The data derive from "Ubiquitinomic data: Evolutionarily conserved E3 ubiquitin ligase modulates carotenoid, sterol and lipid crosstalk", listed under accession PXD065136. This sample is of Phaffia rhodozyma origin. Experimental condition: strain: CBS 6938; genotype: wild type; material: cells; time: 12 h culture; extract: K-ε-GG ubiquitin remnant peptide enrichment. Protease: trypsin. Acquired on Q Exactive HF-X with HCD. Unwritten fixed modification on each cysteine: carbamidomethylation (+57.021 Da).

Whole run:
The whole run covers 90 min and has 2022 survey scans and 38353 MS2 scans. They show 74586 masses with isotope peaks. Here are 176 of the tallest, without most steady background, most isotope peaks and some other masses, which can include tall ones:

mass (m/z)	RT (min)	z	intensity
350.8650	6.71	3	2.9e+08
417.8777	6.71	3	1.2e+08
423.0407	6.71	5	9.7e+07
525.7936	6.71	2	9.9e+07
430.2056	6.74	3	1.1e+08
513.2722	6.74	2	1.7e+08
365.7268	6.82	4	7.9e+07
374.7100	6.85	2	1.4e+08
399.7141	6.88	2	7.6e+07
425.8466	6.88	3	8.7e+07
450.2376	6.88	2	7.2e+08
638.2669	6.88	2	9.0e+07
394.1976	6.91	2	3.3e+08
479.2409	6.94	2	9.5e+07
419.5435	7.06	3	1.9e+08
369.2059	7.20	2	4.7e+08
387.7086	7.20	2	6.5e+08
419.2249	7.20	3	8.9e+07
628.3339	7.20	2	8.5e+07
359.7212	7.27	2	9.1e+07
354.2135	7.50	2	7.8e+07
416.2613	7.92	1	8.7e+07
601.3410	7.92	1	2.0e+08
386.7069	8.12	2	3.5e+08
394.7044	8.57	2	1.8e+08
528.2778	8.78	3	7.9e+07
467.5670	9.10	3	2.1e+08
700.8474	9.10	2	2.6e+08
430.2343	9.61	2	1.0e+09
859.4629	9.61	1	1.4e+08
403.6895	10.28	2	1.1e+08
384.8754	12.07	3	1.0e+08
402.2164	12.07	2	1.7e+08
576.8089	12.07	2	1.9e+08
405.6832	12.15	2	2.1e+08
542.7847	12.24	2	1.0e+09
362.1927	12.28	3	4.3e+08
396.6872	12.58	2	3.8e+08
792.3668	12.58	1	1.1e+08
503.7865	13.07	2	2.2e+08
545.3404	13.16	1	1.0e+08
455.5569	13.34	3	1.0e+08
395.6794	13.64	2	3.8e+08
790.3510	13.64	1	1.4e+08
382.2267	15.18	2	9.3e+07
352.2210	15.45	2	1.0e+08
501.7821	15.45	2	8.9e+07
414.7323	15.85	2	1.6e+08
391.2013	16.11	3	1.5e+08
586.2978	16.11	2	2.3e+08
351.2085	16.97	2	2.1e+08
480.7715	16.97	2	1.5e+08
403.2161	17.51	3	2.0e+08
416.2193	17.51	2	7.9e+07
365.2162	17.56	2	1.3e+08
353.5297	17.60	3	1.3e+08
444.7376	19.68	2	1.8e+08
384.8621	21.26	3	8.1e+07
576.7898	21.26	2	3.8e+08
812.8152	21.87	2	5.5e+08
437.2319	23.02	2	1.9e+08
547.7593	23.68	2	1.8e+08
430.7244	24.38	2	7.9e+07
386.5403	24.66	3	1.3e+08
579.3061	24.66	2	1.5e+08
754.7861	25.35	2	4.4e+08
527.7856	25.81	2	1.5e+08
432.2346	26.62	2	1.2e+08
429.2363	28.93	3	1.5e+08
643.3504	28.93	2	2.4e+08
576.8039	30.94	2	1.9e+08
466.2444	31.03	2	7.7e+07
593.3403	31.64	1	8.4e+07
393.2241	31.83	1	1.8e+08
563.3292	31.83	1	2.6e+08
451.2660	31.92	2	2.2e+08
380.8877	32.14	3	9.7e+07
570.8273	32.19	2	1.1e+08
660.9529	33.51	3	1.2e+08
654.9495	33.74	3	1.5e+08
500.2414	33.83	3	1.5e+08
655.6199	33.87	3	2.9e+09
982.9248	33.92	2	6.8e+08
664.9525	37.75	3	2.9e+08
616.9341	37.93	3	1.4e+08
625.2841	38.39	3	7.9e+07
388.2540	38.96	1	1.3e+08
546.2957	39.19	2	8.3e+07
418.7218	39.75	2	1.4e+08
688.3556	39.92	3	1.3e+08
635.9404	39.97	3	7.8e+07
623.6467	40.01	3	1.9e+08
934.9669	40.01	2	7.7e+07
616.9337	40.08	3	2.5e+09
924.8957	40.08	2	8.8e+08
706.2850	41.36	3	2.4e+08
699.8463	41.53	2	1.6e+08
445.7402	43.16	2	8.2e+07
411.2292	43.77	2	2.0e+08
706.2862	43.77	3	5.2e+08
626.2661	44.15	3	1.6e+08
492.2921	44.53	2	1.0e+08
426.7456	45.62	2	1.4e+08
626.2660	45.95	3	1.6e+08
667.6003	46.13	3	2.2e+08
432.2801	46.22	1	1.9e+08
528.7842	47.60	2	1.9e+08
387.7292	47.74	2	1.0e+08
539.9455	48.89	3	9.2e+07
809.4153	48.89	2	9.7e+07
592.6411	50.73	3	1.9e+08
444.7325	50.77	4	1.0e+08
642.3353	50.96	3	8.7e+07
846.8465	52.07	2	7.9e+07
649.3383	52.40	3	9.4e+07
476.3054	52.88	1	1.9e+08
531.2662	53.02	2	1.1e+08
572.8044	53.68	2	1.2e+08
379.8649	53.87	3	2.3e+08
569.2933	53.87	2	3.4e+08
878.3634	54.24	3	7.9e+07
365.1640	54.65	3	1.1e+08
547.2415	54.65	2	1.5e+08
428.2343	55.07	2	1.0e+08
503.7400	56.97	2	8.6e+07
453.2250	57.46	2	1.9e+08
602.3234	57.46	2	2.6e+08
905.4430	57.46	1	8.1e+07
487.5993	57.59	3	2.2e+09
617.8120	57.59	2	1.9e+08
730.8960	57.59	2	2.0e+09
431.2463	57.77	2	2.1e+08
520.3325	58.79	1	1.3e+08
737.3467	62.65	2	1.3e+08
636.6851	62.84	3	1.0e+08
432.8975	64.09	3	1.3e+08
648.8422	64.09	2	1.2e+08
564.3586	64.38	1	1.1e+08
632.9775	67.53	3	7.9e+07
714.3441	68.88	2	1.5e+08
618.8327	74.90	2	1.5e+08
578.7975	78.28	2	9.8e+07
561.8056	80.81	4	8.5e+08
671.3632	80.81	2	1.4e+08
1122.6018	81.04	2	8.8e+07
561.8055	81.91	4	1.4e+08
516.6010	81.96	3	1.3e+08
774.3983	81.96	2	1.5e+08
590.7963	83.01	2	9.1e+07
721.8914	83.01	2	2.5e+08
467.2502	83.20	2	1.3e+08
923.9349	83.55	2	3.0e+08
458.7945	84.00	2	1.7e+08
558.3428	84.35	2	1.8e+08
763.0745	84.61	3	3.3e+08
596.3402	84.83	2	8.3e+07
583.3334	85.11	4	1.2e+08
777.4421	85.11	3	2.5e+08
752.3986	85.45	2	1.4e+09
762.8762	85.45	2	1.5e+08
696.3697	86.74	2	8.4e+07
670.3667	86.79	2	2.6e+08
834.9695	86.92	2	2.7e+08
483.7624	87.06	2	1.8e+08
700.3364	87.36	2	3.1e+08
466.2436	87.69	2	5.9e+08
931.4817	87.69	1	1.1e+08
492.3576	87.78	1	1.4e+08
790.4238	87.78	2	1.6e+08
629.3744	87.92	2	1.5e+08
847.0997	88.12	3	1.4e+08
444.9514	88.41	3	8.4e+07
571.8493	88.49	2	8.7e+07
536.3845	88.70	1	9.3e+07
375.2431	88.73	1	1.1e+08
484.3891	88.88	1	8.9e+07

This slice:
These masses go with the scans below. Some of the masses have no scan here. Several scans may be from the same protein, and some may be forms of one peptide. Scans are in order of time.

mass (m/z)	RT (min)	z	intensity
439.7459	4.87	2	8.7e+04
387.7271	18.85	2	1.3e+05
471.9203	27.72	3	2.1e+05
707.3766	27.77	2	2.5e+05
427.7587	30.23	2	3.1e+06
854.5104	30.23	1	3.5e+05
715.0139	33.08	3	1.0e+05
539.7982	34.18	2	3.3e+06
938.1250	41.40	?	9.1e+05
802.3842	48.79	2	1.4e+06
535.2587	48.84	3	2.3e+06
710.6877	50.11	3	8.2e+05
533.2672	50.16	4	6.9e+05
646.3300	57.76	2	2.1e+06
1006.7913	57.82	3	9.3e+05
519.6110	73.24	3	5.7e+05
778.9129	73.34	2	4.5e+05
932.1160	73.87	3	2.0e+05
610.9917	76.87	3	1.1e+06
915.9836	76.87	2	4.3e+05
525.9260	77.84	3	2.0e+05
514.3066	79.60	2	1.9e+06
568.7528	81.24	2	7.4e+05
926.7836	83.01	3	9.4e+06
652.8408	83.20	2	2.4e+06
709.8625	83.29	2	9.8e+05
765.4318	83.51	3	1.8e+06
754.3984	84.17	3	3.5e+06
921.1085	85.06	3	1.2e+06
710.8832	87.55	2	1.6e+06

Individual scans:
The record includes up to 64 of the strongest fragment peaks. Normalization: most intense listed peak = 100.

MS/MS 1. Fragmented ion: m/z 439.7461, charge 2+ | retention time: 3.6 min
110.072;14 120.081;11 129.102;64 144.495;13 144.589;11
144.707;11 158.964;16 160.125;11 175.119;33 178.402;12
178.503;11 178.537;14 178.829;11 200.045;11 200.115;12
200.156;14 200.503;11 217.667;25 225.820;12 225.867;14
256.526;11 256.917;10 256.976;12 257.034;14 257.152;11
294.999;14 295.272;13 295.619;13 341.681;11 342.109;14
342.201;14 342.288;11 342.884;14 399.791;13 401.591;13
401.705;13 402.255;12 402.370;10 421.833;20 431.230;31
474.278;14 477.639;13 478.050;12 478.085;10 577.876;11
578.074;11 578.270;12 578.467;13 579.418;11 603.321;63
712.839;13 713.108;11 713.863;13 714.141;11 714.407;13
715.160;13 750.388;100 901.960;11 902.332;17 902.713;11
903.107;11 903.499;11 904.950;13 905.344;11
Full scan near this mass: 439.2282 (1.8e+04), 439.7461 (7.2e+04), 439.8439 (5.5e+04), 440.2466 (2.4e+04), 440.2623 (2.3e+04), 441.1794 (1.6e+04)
Peak assignments: no ion series assigned
Best match: not identified

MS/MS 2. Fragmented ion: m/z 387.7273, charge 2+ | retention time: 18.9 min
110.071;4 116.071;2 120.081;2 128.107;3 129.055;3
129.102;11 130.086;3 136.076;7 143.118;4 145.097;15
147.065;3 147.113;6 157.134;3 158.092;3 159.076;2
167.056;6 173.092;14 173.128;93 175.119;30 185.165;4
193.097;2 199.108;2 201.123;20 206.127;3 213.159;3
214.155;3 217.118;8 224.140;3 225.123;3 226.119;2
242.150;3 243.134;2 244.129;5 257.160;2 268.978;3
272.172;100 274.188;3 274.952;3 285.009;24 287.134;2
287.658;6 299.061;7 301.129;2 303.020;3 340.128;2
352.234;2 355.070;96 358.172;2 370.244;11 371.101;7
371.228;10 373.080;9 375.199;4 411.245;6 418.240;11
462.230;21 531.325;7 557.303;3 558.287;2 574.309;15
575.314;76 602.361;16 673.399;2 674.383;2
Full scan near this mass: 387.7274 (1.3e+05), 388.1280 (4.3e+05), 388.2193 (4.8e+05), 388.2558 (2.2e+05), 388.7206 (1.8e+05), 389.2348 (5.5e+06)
Peak assignments: no ion series assigned
Best match: none found

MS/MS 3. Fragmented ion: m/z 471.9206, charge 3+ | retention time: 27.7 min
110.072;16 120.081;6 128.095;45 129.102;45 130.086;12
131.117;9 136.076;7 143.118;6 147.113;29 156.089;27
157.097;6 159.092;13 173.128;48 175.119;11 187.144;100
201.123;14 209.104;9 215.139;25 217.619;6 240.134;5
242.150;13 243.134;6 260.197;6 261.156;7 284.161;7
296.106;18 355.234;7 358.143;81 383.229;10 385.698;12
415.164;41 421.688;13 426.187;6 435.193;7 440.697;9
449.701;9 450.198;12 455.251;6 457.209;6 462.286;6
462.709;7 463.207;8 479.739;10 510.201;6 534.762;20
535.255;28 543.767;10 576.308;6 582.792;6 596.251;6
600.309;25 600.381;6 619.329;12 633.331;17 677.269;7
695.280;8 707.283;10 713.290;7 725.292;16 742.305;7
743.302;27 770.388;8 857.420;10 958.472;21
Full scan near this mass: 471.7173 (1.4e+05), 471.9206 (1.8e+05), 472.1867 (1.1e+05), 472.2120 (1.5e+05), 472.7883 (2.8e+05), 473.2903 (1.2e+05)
Peak assignments:
* 187.144 = a2+
* 535.255 = y10-NH3++
* 600.309 = y11++
* 215.139 = b2+
* 958.472 = y9+
* 534.762 = y10-H2O++
* 633.331 = y6+
* 110.072 = Imm-H
* 385.698 = y7++
* 175.119 = y1+
* 479.739 = y9++
* 543.767 = y10++
* 857.420 = y8+
* 770.388 = y7+
* 355.234 = int IIQ
* 576.308 = y5+
Best match: TIIQTSHGINSSR (very strong)

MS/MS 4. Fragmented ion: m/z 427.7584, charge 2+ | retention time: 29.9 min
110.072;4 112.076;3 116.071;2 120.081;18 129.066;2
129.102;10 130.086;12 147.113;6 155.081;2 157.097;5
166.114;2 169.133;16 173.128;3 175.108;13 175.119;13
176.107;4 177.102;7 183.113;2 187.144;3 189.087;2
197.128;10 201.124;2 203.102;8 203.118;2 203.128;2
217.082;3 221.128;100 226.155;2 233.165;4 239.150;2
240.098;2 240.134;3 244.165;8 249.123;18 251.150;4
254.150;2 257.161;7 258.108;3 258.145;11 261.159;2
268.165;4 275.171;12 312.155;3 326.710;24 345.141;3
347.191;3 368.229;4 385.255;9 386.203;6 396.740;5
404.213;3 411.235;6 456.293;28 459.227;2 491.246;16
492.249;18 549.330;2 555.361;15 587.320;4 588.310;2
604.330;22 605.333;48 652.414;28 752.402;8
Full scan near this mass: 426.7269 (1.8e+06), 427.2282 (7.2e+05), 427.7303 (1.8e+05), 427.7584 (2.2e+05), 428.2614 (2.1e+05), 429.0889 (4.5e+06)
Peak assignments:
* 652.414 = y6+
* 456.293 = y4+
* 326.710 = y6++
* 555.361 = y5+
* 175.119 = y1+
* 175.108 = a2+
* 385.255 = y3+
* 203.102 = b2+
* 268.165 = int PVA
* 368.229 = y3-NH3+
Best match: TTPVAPLR (very strong)

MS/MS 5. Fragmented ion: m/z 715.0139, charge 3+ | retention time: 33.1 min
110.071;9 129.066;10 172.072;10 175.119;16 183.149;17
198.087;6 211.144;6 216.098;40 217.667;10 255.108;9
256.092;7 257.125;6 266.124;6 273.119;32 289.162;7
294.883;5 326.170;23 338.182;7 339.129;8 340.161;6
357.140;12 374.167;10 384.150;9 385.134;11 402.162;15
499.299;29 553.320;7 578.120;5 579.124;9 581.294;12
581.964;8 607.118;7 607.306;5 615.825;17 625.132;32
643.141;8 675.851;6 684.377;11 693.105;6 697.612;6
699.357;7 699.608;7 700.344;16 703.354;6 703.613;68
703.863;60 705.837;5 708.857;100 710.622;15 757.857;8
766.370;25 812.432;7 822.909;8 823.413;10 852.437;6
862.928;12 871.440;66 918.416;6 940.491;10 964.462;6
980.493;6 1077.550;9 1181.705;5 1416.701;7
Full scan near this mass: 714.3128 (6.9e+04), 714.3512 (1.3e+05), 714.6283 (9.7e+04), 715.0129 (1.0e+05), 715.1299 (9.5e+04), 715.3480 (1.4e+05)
Peak assignments:
* 708.857 = y12++
* 871.440 = y15++
* 216.098 = b2+
* 273.119 = b3+
* 499.299 = y4+
* 766.370 = y13++
* 326.170 = int PID
* 183.149 = int PI-CO
* 700.344 = y12-NH3++
* 175.119 = y1+
* 402.162 = b4+
* 862.928 = y15-NH3++
* 684.377 = y6+
* 385.134 = b4-NH3+
* 940.491 = y8+
* 172.072 = int NG
* 374.167 = a4+
* 823.413 = y14++ 13C
* 384.150 = b4-H2O+
* 110.071 = Imm-H
* 255.108 = b3-H2O+
* 1077.550 = y9+
* 757.857 = y13-NH3++
* 822.909 = y14++
* 812.432 = y7+
* 289.162 = y2+
* 256.092 = b3-NH3+
* 1416.701 = y12+
* 198.087 = b2-H2O+
* 964.462 = y17++
* 340.161 = int PNQ
* 211.144 = int PI
* 257.125 = int QQ
* 266.124 = int QH
Best match: TNGEPIDPNQHQQGQPLNR (very strong)

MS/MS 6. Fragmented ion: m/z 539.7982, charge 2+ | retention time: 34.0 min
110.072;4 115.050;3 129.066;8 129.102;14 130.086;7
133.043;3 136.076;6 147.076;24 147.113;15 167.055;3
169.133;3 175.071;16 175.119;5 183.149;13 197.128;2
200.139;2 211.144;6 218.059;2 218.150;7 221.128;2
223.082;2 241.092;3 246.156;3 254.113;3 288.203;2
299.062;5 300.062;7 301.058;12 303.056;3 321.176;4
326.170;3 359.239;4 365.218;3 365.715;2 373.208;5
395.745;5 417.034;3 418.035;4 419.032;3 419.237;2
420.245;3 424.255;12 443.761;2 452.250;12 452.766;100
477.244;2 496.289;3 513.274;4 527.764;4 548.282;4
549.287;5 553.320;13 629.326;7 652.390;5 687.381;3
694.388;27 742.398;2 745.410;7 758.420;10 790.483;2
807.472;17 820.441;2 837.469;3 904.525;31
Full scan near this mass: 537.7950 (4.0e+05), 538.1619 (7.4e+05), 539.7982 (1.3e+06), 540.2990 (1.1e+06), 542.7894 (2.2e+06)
Peak assignments:
* 452.766 = y7++
* 904.525 = y7+
* 694.388 = y5+
* 147.076 = a2+
* 807.472 = y6+
* 175.071 = b2+
* 147.113 = y1+
* 129.102 = y1-H2O+
* 183.149 = int PL-CO
* 452.250 = y4+
* 758.420 = int PLK[GG]SFA
* 130.086 = y1-NH3+
* 218.150 = y2+
* 211.144 = int PL
* 548.282 = int K[GG]SFA
* 254.113 = b3-H2O+
* 687.381 = int PLK[GG]SF
* 365.218 = y3+
* 443.761 = y7-H2O++
* 477.244 = int K[GG]SF
* 200.139 = y2-H2O+
Best match: SSPLK[GG]SFAK (very strong)

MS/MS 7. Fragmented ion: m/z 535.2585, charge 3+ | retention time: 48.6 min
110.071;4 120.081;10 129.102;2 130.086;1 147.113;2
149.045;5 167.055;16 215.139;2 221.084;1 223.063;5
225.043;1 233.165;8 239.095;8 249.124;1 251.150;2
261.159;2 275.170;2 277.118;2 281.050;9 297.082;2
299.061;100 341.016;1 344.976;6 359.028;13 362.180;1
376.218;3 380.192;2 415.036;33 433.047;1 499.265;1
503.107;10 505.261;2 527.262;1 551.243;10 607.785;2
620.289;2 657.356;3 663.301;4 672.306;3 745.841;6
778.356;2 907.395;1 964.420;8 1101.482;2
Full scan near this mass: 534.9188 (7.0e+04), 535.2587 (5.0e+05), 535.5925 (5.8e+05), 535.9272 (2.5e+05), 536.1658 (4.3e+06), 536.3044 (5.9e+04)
Peak assignments:
* 551.243 = y11++
* 120.081 = Imm-F
* 233.165 = a2+
* 964.420 = y10+
* 745.841 = y14++
* 110.071 = Imm-H
* 663.301 = y13-H2O++
* 672.306 = y13++
* 376.218 = y4+
* 147.113 = y1+
* 129.102 = y1-H2O+
* 607.785 = y12++
* 778.356 = y8+
* 275.170 = y3+
* 380.192 = int ELH
* 505.261 = y5+
* 261.159 = b2+
* 1101.482 = y11+
* 620.289 = y6+
* 130.086 = y1-NH3+
* 527.262 = int FELH
* 362.180 = int ELH-H2O
* 907.395 = y9+
Best match: LFELHGESADETGAK (very strong)

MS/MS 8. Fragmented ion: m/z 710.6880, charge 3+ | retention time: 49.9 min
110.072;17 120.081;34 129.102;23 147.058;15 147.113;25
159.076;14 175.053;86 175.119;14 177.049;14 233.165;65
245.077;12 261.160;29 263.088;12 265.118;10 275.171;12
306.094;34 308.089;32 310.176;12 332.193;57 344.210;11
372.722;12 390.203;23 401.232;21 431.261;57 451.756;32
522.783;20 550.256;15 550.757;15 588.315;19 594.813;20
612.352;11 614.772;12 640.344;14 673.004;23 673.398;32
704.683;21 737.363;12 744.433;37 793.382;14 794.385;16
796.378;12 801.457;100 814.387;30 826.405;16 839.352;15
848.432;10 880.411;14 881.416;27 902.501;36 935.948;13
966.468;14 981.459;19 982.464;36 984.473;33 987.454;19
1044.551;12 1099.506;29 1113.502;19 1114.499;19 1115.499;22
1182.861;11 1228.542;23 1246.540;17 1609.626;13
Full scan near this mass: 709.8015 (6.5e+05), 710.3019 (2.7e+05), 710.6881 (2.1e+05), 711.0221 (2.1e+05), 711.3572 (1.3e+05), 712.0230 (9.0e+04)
Relative to scan 7, the neutral mass is about 526.29 Da heavier. The peaks in common include scan 7's b2+, y1+ and y3+. Shifted by that mass, divided by the ion's charge: scan 7's y4+ to 902.501 (y9+ here), y11++ to 814.387 (y16++ here).
Peak assignments:
* 801.457 = y8+
* 233.165 = a2+
* 431.261 = y5+
* 332.193 = y4+
* 744.433 = y7+
* 902.501 = y9+
* 120.081 = Imm-F
* 984.473 = b9+
* 451.756 = y9++
* 673.398 = y6+
* 814.387 = y16++
* 1099.506 = b10+
* 261.160 = b2+
* 147.113 = y1+
* 1228.542 = b11+
* 129.102 = y1-H2O+
* 390.203 = b3+
* 704.683 = prec-H2O+++
* 401.232 = y8++
* 110.072 = Imm-H
* 826.405 = b7+
* 550.757 = b10++ 13C
* 550.256 = b10++
* 159.076 = int SA
* 966.468 = b9-H2O+
* 640.344 = b5+
* 245.077 = int DE
* 275.171 = y3+
* 372.722 = y7++
* 614.772 = b11++
* 612.352 = a5+
Best match: LFELHGESADETGAK[GG]VGGAK (very strong)

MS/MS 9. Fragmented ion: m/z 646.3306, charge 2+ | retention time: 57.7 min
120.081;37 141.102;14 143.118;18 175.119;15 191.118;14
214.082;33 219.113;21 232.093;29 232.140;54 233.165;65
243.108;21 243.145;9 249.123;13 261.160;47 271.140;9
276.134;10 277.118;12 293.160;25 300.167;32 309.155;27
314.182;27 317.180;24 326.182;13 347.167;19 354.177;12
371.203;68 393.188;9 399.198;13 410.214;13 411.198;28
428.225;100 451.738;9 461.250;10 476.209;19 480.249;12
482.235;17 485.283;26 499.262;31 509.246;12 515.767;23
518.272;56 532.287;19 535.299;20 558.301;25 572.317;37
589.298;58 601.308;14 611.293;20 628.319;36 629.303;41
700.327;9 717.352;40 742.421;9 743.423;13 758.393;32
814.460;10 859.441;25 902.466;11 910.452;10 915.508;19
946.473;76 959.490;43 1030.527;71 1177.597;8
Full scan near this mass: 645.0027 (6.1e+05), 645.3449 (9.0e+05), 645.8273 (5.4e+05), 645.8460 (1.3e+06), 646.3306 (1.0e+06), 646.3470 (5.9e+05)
Peak assignments:
* 946.473 = y8+
* 371.203 = y3-NH3+
* 572.317 = y5+
* 214.082 = b3-H2O+
* 758.393 = y6+
* 232.093 = b3+
* 485.283 = y4+
* 859.441 = y7+
* 175.119 = y1+
Best match: SSGISTWSPVNR isolated at M+1 (very strong)

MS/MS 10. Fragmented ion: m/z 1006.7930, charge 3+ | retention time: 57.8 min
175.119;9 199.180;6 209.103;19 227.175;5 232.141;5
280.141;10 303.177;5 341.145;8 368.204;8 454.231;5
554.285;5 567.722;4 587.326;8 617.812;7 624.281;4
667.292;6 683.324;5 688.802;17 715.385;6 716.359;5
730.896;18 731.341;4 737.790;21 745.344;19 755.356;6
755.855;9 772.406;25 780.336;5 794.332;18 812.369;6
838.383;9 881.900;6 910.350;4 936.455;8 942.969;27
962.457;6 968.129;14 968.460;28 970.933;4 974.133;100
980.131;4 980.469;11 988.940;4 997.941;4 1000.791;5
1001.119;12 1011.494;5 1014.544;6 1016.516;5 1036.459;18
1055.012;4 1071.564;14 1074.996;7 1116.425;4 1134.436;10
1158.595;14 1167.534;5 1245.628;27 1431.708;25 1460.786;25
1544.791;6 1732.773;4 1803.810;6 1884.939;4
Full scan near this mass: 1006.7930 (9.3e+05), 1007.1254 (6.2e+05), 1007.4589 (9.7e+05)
Peak assignments: no ion series assigned
Best match: unidentified

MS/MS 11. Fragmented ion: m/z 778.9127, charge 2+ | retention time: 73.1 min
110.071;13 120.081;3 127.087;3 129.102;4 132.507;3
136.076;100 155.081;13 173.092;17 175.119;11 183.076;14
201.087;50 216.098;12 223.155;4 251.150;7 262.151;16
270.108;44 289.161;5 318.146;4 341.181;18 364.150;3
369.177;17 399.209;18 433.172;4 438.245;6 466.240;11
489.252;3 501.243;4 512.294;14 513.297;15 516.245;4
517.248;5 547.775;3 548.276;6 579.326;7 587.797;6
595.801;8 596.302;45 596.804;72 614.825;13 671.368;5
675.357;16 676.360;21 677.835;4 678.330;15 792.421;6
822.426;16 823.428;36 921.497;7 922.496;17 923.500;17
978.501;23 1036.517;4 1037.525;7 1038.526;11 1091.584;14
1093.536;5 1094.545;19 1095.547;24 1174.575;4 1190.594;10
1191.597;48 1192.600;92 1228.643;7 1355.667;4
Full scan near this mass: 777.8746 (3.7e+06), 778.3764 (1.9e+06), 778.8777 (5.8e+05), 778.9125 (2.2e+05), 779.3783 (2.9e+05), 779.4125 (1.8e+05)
Peak assignments:
* 978.501 = y8+
* 262.151 = y2+
* 1091.584 = y9+
* 614.825 = y10++
* 110.071 = Imm-H
* 216.098 = b2+
* 466.240 = b4+
* 175.119 = y1+
* 579.326 = b5+
* 1228.643 = y10+
* 792.421 = y7+
* 438.245 = a4+
* 671.368 = y11++
Best match: TNIHLWNTLTTSR (strong)

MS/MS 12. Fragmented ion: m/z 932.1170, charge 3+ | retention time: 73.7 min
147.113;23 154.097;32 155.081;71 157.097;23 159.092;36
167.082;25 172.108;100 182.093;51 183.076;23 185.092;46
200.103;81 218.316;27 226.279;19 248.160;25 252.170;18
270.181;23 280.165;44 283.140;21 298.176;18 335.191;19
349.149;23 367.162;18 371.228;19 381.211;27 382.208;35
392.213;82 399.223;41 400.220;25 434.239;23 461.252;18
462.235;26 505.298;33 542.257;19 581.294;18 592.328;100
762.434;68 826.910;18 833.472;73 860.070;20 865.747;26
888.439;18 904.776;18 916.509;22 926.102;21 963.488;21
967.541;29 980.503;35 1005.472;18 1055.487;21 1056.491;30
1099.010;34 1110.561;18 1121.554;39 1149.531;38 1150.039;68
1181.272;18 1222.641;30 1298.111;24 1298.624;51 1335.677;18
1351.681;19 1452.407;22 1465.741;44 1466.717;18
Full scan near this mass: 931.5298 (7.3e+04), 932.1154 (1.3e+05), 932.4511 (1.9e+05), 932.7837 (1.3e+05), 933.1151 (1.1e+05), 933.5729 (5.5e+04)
Peak assignments:
* 592.328 = y6+
* 172.108 = a2+
* 392.213 = y4+
* 200.103 = b2+
* 833.472 = y9+
* 1150.039 = y21++ 13C
* 762.434 = y8+
* 182.093 = b2-H2O+
* 1298.624 = y24++ 13C
* 185.092 = int PS
* 280.165 = int PSI-H2O
* 1465.741 = y13+
* 399.223 = int PSIT
* 1149.531 = y21++
* 159.092 = y3-H2O++
* 980.503 = y10+
* 1099.010 = y20++
* 505.298 = y5+
* 1222.641 = y11+
* 865.747 = y24+++
* 167.082 = int PS-H2O
* 248.160 = y2+
* 1298.111 = y24++
* 183.076 = b2-NH3+
* 157.097 = int PS-CO
* 147.113 = y1+
* 916.509 = y10-CH4SO+
* 963.488 = y10-NH3+
* 926.102 = prec-H2O+++
* 1055.487 = y19++
* 371.228 = int GLSI
* 1351.681 = y12+
* 335.191 = y3+
* 298.176 = int PSI
* 367.162 = b4-NH3+
* 581.294 = b6-NH3+
Best match: QAPSITSTGDNAWNEK[GG]M[Oxidation]AGLSIGSTK (very strong)

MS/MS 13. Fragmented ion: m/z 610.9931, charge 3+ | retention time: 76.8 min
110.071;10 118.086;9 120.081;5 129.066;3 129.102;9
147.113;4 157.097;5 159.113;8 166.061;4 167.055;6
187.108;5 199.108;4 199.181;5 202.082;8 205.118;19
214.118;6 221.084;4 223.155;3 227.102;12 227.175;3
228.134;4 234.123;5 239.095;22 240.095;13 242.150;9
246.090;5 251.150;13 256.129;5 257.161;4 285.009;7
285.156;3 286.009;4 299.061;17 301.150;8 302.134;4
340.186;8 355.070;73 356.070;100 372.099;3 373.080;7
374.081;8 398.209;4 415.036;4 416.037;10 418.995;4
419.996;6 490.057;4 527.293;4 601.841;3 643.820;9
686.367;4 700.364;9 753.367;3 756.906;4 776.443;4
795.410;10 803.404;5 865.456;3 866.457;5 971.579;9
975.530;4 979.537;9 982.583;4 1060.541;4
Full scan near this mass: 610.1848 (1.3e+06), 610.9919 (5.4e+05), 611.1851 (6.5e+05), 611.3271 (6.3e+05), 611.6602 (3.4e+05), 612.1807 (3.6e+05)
Peak assignments:
* 205.118 = y2+
* 700.364 = b12++
* 129.102 = a2+
* 118.086 = y1+
* 643.820 = b11++
* 301.150 = y3-H2O+
* 214.118 = b3+
* 157.097 = b2+
* 120.081 = Imm-F
* 866.457 = y15++
* 803.404 = b7+
* 187.108 = y2-H2O+
* 756.906 = b13++
* 302.134 = y3-NH3+
* 1060.541 = b9+
* 527.293 = b5+
* 257.161 = a4+
* 285.156 = b4+
Best match: VGGAK[GG]EFKEPEILNSV (very strong)

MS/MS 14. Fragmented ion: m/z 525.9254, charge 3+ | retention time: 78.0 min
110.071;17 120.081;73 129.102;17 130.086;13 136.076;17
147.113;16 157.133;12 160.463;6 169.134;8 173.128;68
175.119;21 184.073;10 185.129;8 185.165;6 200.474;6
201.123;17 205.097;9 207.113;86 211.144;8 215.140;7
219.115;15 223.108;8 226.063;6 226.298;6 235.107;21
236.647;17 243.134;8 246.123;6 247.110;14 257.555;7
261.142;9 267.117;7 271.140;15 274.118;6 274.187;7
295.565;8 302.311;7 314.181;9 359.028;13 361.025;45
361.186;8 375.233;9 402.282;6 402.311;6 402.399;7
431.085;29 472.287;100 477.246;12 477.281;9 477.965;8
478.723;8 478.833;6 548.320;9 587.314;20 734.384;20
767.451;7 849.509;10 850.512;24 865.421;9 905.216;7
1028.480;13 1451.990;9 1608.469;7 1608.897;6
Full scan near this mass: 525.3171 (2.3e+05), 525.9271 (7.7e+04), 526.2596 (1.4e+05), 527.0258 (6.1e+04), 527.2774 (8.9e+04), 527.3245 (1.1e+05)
Peak assignments:
* 472.287 = y4+
* 207.113 = a2+
* 120.081 = Imm-F
* 173.128 = int TV-CO
* 235.107 = b2+
* 175.119 = y1+
* 587.314 = y5+
* 734.384 = y6+
* 236.647 = y4++
* 136.076 = Imm-Y
* 201.123 = int TV
* 1028.480 = y8+
* 477.246 = int AK[GG]Y
* 314.181 = int AK[GG]
* 865.421 = y7+
* 375.233 = y3+
* 274.187 = y2+
Best match: SFAK[GG]YMFDPTVR (very strong)

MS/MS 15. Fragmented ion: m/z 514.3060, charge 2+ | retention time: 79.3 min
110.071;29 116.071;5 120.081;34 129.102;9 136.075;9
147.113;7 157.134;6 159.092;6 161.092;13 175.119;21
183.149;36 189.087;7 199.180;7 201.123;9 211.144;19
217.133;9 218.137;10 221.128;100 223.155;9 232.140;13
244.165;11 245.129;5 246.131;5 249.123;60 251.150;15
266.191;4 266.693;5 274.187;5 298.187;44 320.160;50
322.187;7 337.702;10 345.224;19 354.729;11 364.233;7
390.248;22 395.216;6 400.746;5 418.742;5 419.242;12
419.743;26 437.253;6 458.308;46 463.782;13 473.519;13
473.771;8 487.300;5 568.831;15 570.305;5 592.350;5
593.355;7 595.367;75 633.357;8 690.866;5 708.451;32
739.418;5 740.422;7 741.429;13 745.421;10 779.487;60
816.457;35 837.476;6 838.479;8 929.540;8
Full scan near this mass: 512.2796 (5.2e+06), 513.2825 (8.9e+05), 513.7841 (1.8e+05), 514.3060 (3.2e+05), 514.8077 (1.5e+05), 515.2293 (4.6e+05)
Peak assignments:
* 221.128 = a2+
* 595.367 = y5+
* 779.487 = y7+
* 249.123 = b2+
* 320.160 = b3+
* 458.308 = y4+
* 298.187 = y5++
* 120.081 = Imm-F
* 708.451 = y6+
* 110.071 = Imm-H
* 390.248 = y7++
* 175.119 = y1+
* 345.224 = y3+
* 251.150 = int LH
* 463.782 = y8++
* 232.140 = y2+
* 354.729 = y6++
* 223.155 = int LH-CO
* 322.187 = int ALH
* 364.233 = int LHL
* 570.305 = b5+
Best match: TFALHLLGR (very strong)

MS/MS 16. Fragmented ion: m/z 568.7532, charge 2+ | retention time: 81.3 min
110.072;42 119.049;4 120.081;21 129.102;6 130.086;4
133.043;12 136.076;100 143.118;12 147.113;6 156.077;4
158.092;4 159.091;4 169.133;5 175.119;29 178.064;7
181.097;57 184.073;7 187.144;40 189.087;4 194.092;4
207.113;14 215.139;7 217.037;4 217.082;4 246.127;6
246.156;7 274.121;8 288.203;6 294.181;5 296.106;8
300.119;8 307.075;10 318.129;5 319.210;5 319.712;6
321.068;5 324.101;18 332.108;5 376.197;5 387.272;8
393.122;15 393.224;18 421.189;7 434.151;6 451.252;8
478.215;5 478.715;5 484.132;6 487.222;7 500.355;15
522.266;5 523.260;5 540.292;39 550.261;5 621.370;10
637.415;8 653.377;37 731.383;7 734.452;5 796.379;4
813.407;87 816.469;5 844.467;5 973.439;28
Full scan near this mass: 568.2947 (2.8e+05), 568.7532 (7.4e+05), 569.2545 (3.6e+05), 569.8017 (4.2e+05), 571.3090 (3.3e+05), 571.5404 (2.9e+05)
Peak assignments:
* 136.076 = Imm-Y
* 813.407 = y6+
* 540.292 = y4+
* 653.377 = y5+
* 175.119 = y1+
* 973.439 = y7+
* 120.081 = Imm-F
* 393.224 = y3+
* 324.101 = b2+
* 133.043 = Imm-C(cam)
* 274.121 = int CL
* 296.106 = a2+
* 487.222 = y7++
* 246.156 = y2+
* 421.189 = int CLF
* 434.151 = int CCL
* 246.127 = int CL-CO
* 484.132 = b3+
* 376.197 = y3-NH3+
* 321.068 = int CC
* 796.379 = y6-NH3+
* 158.092 = y1-NH3+
Best match: YCCLFFAR (very strong)

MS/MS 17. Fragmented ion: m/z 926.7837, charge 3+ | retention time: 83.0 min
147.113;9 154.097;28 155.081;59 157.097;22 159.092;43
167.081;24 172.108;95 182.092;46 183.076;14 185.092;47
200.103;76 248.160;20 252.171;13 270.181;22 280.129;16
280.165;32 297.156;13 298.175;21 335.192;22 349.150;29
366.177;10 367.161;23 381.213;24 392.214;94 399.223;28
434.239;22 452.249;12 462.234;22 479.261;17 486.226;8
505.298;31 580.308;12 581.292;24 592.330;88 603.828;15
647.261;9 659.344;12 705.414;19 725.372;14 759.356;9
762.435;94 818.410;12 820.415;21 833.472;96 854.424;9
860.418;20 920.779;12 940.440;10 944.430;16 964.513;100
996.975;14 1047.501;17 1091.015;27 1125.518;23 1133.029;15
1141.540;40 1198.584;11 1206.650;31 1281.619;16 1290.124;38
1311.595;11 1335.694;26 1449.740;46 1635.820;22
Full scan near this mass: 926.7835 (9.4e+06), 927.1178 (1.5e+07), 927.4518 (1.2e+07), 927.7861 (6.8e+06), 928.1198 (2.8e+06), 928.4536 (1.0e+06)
Against scan 12, the neutral mass is about 16.00 Da lighter. The peaks in common include that scan's y1+, y2+, y3+, y4+, y5+, y6+, y8+ and y9+. Moved by the same mass, divided by the ion's charge: that scan's y10+ to 964.513, y11+ to 1206.650, y12+ to 1335.694, y13+ to 1449.740, y19++ to 1047.501.
Peak assignments:
* 964.513 = y10+
* 833.472 = y9+
* 172.108 = a2+
* 762.435 = y8+
* 392.214 = y4+
* 592.330 = y6+
* 200.103 = b2+
* 185.092 = int PS
* 182.092 = b2-H2O+
* 1449.740 = y13+
* 1141.540 = y21++
* 1290.124 = y24++
* 280.165 = int PSI-H2O
* 505.298 = y5+
* 1206.650 = y11+
* 399.223 = int PSIT
* 1091.015 = y20++
* 1335.694 = y12+
* 581.292 = b6-NH3+
* 167.081 = int PS-H2O
* 1125.518 = b12-H2O+
* 367.161 = b4-NH3+
* 1635.820 = y14+
* 157.097 = int PS-CO
* 335.192 = y3+
* 298.175 = int PSI
* 860.418 = y24+++
* 248.160 = y2+
* 705.414 = y7+
* 479.261 = b5-H2O+
* 1047.501 = y19++
* 280.129 = b3-NH3+
* 1281.619 = y24-NH3++
* 1133.029 = y21-NH3++
* 603.828 = y11++
* 183.076 = b2-NH3+
* 996.975 = y18++
* 725.372 = y13++
* 297.156 = b3+
* 818.410 = y14++
* 580.308 = b6-H2O+
* 659.344 = y12-H2O++
* 920.779 = prec-H2O+++
* 1311.595 = b13-H2O+
* 366.177 = b4-H2O+
* 940.440 = b10-H2O+
* 147.113 = y1+
Best match: QAPSITSTGDNAWNEK[GG]MAGLSIGSTK (very strong)

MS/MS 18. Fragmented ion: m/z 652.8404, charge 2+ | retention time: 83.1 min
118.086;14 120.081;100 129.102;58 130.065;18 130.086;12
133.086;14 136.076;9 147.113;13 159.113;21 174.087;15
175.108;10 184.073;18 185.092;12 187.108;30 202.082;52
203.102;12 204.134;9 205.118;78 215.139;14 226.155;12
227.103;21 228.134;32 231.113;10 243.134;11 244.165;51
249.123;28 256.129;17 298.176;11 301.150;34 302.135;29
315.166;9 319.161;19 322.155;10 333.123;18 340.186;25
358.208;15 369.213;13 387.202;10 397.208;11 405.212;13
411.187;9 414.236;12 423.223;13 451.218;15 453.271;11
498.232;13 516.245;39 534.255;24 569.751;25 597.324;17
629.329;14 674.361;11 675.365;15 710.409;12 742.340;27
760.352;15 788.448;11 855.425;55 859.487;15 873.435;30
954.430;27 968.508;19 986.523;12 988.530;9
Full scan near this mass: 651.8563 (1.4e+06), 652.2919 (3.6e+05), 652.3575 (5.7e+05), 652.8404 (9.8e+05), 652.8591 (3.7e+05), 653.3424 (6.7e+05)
Compared with scan 13, the neutral mass is about 526.29 Da lighter. The peaks in common include scan 13's y1+ and y2+. Shifted by that mass: scan 13's b9+ to 534.255 (b4+ here).
Peak assignments:
* 120.081 = Imm-F
* 205.118 = y2+
* 855.425 = b7-H2O+
* 202.082 = int NS
* 516.245 = b4-H2O+
* 301.150 = y3-H2O+
* 228.134 = int LN
* 187.108 = y2-H2O+
* 873.435 = b7+
* 302.135 = y3-NH3+
* 249.123 = a2+
* 742.340 = b6-H2O+
* 340.186 = int PEI
* 534.255 = b4+
* 227.103 = int EP
* 968.508 = b8-H2O+
* 319.161 = y3+
* 184.073 = int NS-H2O
* 760.352 = b6+
* 174.087 = int NS-CO
* 215.139 = int EI-CO
* 118.086 = y1+
* 405.212 = b3+
* 414.236 = y4-H2O+
* 986.523 = b8+
* 453.271 = int PEIL
* 243.134 = int EI
* 387.202 = b3-H2O+
* 315.166 = int LNS
Best match: EFKEPEILNSV (very strong)

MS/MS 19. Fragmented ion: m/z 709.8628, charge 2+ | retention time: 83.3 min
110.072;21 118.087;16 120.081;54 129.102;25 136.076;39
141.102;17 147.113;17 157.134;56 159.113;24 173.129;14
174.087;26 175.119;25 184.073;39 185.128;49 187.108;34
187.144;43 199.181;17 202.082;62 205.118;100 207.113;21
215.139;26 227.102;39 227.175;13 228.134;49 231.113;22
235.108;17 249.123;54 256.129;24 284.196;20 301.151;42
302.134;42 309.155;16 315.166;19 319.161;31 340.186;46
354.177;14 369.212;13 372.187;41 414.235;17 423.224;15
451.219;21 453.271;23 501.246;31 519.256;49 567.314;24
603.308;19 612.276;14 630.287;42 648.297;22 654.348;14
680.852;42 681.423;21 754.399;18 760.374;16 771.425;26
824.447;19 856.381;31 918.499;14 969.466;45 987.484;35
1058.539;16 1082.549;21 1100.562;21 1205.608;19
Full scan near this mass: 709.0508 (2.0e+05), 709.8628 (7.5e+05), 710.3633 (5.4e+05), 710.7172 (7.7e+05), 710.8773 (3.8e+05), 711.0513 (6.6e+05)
Against scan 18, the neutral mass is about 114.04 Da heavier. The peaks in common include that scan's y1+, y2+ and y3+. Shifted by that mass: that scan's b3+ to 519.256, b4+ to 648.297, b7+ to 987.484, b8+ to 1100.562.
Peak assignments:
* 205.118 = y2+
* 249.123 = a2+
* 120.081 = Imm-F
* 519.256 = b3+
* 340.186 = int PEI
* 969.466 = b7-H2O+
* 301.151 = y3-H2O+
* 302.134 = y3-NH3+
* 630.287 = b4-H2O+
* 987.484 = b7+
* 187.108 = y2-H2O+
* 501.246 = b3-H2O+
* 319.161 = y3+
* 856.381 = b6-H2O+
* 771.425 = y7+
* 567.314 = int PEILN
* 453.271 = int PEIL
* 648.297 = b4+
* 1100.562 = b8+
* 1082.549 = b8-H2O+
* 315.166 = int LNS
* 754.399 = y7-NH3+
* 414.235 = y4-H2O+
* 118.087 = y1+
* 654.348 = int PEILNS
Best match: EFK[GG]EPEILNSV (strong) / EK[GG]FEPEILNSV (very weak)

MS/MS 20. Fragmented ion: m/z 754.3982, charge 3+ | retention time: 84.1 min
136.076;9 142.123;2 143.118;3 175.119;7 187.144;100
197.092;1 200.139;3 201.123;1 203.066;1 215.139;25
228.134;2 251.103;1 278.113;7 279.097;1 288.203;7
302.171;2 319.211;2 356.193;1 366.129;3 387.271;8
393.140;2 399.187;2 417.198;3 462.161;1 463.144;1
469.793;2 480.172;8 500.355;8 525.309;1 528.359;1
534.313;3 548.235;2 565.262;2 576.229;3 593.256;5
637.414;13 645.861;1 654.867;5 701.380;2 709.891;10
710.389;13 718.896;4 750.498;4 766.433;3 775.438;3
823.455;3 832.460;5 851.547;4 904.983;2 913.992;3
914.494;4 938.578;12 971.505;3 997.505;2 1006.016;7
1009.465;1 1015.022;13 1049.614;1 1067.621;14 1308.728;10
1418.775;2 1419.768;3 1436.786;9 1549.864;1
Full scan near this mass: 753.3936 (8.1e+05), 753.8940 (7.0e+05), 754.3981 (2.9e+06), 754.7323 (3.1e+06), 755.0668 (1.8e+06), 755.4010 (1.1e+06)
Peak assignments:
* 637.414 = b6+
* 938.578 = b9+
* 175.119 = y1+
* 750.498 = b7+
* 851.547 = b8+
* 469.793 = b9++
* 319.211 = b6++
Best match: VPKLQAITSASTGEDQMMPVR isolated at M+2 (weak)

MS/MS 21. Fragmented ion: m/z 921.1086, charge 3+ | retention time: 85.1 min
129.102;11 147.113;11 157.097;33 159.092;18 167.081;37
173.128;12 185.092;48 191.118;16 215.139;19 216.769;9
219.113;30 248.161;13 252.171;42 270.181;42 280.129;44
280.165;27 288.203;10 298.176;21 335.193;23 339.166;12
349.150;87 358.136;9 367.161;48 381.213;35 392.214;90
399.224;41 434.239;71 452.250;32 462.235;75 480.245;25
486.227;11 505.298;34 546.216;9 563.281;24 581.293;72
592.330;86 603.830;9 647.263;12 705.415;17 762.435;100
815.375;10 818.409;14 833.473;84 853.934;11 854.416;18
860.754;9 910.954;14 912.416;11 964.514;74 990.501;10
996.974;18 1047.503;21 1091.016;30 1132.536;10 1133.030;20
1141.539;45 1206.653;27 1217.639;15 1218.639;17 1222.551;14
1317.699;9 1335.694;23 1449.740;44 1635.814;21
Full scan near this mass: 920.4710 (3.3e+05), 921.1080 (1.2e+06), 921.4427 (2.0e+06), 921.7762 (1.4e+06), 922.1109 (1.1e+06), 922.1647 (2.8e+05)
Relative to scan 17, the neutral mass is about 17.03 Da lighter. Recurring here: that scan's y12+, y13+, y14+, y14++, y18++, y19++, y20++ and y21++. Shifted by that mass: scan 17's b3+ to 280.129.
Peak assignments:
* 762.435 = y8+
* 392.214 = y4+
* 349.150 = b4-H2O+
* 592.330 = y6+
* 833.473 = y9+
* 462.235 = b5-H2O+
* 964.514 = y10+
* 581.293 = b6+
* 367.161 = b4+
* 185.092 = int PS
* 1141.539 = y21++
* 1449.740 = y13+
* 280.129 = b3+
* 399.224 = int PSIT
* 167.081 = int PS-H2O
* 505.298 = y5+
* 157.097 = int PS-CO
* 452.250 = a5+
* 1091.016 = y20++
* 1206.653 = y11+
* 280.165 = int PSI-H2O
* 480.245 = b5+
* 563.281 = b6-H2O+
* 335.193 = y3+
* 1335.694 = y12+
* 1047.503 = y19++
* 1635.814 = y14+
* 298.176 = int PSI
* 1133.030 = y21-NH3++
* 215.139 = int IT
* 996.974 = y18++
* 705.415 = y7+
* 910.954 = y16++
* 818.409 = y14++
* 248.161 = y2+
* 339.166 = a4+
* 129.102 = y1-H2O+
* 486.227 = int NEK[GG]
* 147.113 = y1+
* 853.934 = y15++
* 1132.536 = y21-H2O++
* 358.136 = int GDNA
* 603.830 = y11++
Best match: [Gln->pyro-Glu]-QAPSITSTGDNAWNEK[GG]MAGLSIGSTK (very strong)

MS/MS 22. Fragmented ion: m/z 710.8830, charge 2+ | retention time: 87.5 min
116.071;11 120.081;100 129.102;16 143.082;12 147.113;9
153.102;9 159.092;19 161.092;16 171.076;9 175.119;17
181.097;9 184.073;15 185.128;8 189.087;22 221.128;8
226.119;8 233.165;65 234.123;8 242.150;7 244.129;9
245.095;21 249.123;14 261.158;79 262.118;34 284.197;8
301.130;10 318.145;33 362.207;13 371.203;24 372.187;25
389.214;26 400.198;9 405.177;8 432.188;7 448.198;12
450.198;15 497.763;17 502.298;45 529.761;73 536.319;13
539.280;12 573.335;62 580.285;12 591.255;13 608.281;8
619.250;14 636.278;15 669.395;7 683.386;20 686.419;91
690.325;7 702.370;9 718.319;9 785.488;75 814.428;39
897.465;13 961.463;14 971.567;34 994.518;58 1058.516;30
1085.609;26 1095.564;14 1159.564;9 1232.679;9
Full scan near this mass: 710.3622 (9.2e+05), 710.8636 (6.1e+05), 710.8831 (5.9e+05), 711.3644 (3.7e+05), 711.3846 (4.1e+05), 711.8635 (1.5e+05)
Peak assignments:
* 120.081 = Imm-F
* 686.419 = y6+
* 261.158 = y2+
* 785.488 = y7+
* 573.335 = y5+
* 502.298 = y4+
* 262.118 = int FN
* 971.567 = y8+
* 318.145 = b3-H2O+
* 389.214 = y3+
* 1085.609 = y9+
* 372.187 = y3-NH3+
* 371.203 = y3-H2O+
* 189.087 = b2+
* 159.092 = Imm-W
* 129.102 = y1-H2O+
* 161.092 = a2+
* 636.278 = b5+
* 450.198 = b4+
* 249.123 = int TF
* 619.250 = b5-NH3+
* 448.198 = int FNW
* 301.130 = int NW
* 702.370 = prec-NH3++
* 171.076 = b2-H2O+
* 718.319 = b6-NH3+
* 1232.679 = y10+
* 400.198 = int NWV
* 244.129 = y2-NH3+
* 147.113 = y1+
* 221.128 = int TF-CO
* 234.123 = int FN-CO
* 284.197 = int VLA
* 608.281 = a5+
* 185.128 = int LA
* 242.150 = int LQ
* 432.188 = b4-H2O+
* 669.395 = y6-NH3+
Best match: STFNWVLALQNK (very strong)

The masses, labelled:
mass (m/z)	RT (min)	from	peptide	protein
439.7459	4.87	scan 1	not assigned	-
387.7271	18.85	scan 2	not assigned	-
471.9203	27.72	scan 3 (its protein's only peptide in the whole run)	TIIQTSHGINSSR	Dna repair and recombination protein rad54b (A0A0F7SEC5) (rests on one peptide)
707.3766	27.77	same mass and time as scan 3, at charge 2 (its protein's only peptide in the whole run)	TIIQTSHGINSSR	Dna repair and recombination protein rad54b (A0A0F7SEC5) (rests on one peptide)
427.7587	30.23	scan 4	TTPVAPLR	Uncharacterized conserved protein (A0A0F7SWP8)
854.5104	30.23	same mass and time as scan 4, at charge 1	TTPVAPLR	Uncharacterized conserved protein (A0A0F7SWP8)
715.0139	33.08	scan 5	TNGEPIDPNQHQQGQPLNR	Uncharacterized conserved protein (A0A0F7SWP8)
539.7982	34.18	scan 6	SSPLK[GG]SFAK	Aromatic amino acid aminotransferase and related proteins (A0A0F7SMC3)
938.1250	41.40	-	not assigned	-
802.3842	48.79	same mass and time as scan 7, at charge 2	LFELHGESADETGAK	RPS1
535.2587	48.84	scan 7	LFELHGESADETGAK	RPS1
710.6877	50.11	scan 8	LFELHGESADETGAK[GG]VGGAK	RPS1
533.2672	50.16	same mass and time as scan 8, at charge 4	LFELHGESADETGAK[GG]VGGAK	RPS1
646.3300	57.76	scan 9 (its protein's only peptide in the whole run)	SSGISTWSPVNR isolated at M+1	Neugrin-related (A0A0F7SRH0) (rests on one peptide)
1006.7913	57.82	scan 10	not assigned	-
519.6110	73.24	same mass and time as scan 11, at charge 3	TNIHLWNTLTTSR	mRNA cleavage and polyadenylation factor II complex, subunit PTA1 (A0A0F7SL03)
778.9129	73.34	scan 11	TNIHLWNTLTTSR	mRNA cleavage and polyadenylation factor II complex, subunit PTA1 (A0A0F7SL03)
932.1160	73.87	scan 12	QAPSITSTGDNAWNEK[GG]M[Oxidation]AGLSIGSTK	Aromatic amino acid aminotransferase and related proteins (A0A0F7SMC3)
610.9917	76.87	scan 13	VGGAK[GG]EFKEPEILNSV	RPS1
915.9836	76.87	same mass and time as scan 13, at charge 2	VGGAK[GG]EFKEPEILNSV	RPS1
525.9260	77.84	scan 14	SFAK[GG]YMFDPTVR	Aromatic amino acid aminotransferase and related proteins (A0A0F7SMC3)
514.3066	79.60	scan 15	TFALHLLGR	mRNA cleavage and polyadenylation factor II complex, subunit PTA1 (A0A0F7SL03)
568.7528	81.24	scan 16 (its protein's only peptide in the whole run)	YCCLFFAR	Nuclear mrna via spliceosome-related (A0A0F7SJQ4) (rests on one peptide)
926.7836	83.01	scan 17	QAPSITSTGDNAWNEK[GG]MAGLSIGSTK	Aromatic amino acid aminotransferase and related proteins (A0A0F7SMC3)
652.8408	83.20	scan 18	EFKEPEILNSV	RPS1
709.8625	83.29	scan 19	EFK[GG]EPEILNSV	RPS1
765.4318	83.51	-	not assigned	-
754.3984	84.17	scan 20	VPKLQAITSASTGEDQMMPVR isolated at M+2 (only a guess)	Aromatic amino acid aminotransferase and related proteins (A0A0F7SMC3), if the peptide is right
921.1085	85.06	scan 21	[Gln->pyro-Glu]-QAPSITSTGDNAWNEK[GG]MAGLSIGSTK	Aromatic amino acid aminotransferase and related proteins (A0A0F7SMC3)
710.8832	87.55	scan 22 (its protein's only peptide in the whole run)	STFNWVLALQNK	Neugrin-related (A0A0F7SRH0) (rests on one peptide)

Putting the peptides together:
- Scans 4 and 5: 2 peptides of Uncharacterized conserved protein (A0A0F7SWP8, Phaffia rhodozyma). These scans cover residues 99-106 and 636-654 of its 984 residues.
- Scans 6, 12, 14, 17 and 21: 3 peptides of Aromatic amino acid aminotransferase and related proteins (A0A0F7SMC3, Phaffia rhodozyma). These scans cover residues 34-50 and 438-463 of its 596 residues. Scan 20 may belong here too.
- Scans 7, 8, 13, 18 and 19: 4 peptides of Small ribosomal subunit protein eS1 (RPS1, A0A0F7SNW6, Phaffia rhodozyma). These scans cover residues 228-258 of its 258 residues.
- Scans 9 and 22: 2 peptides of Neugrin-related (A0A0F7SRH0, Phaffia rhodozyma). These scans cover residues 237-248 and 451-462 of its 466 residues.
- Scans 11 and 15: 2 peptides of mRNA cleavage and polyadenylation factor II complex, subunit PTA1 (A0A0F7SL03, Phaffia rhodozyma). These scans cover residues 128-140 and 840-848 of its 1296 residues.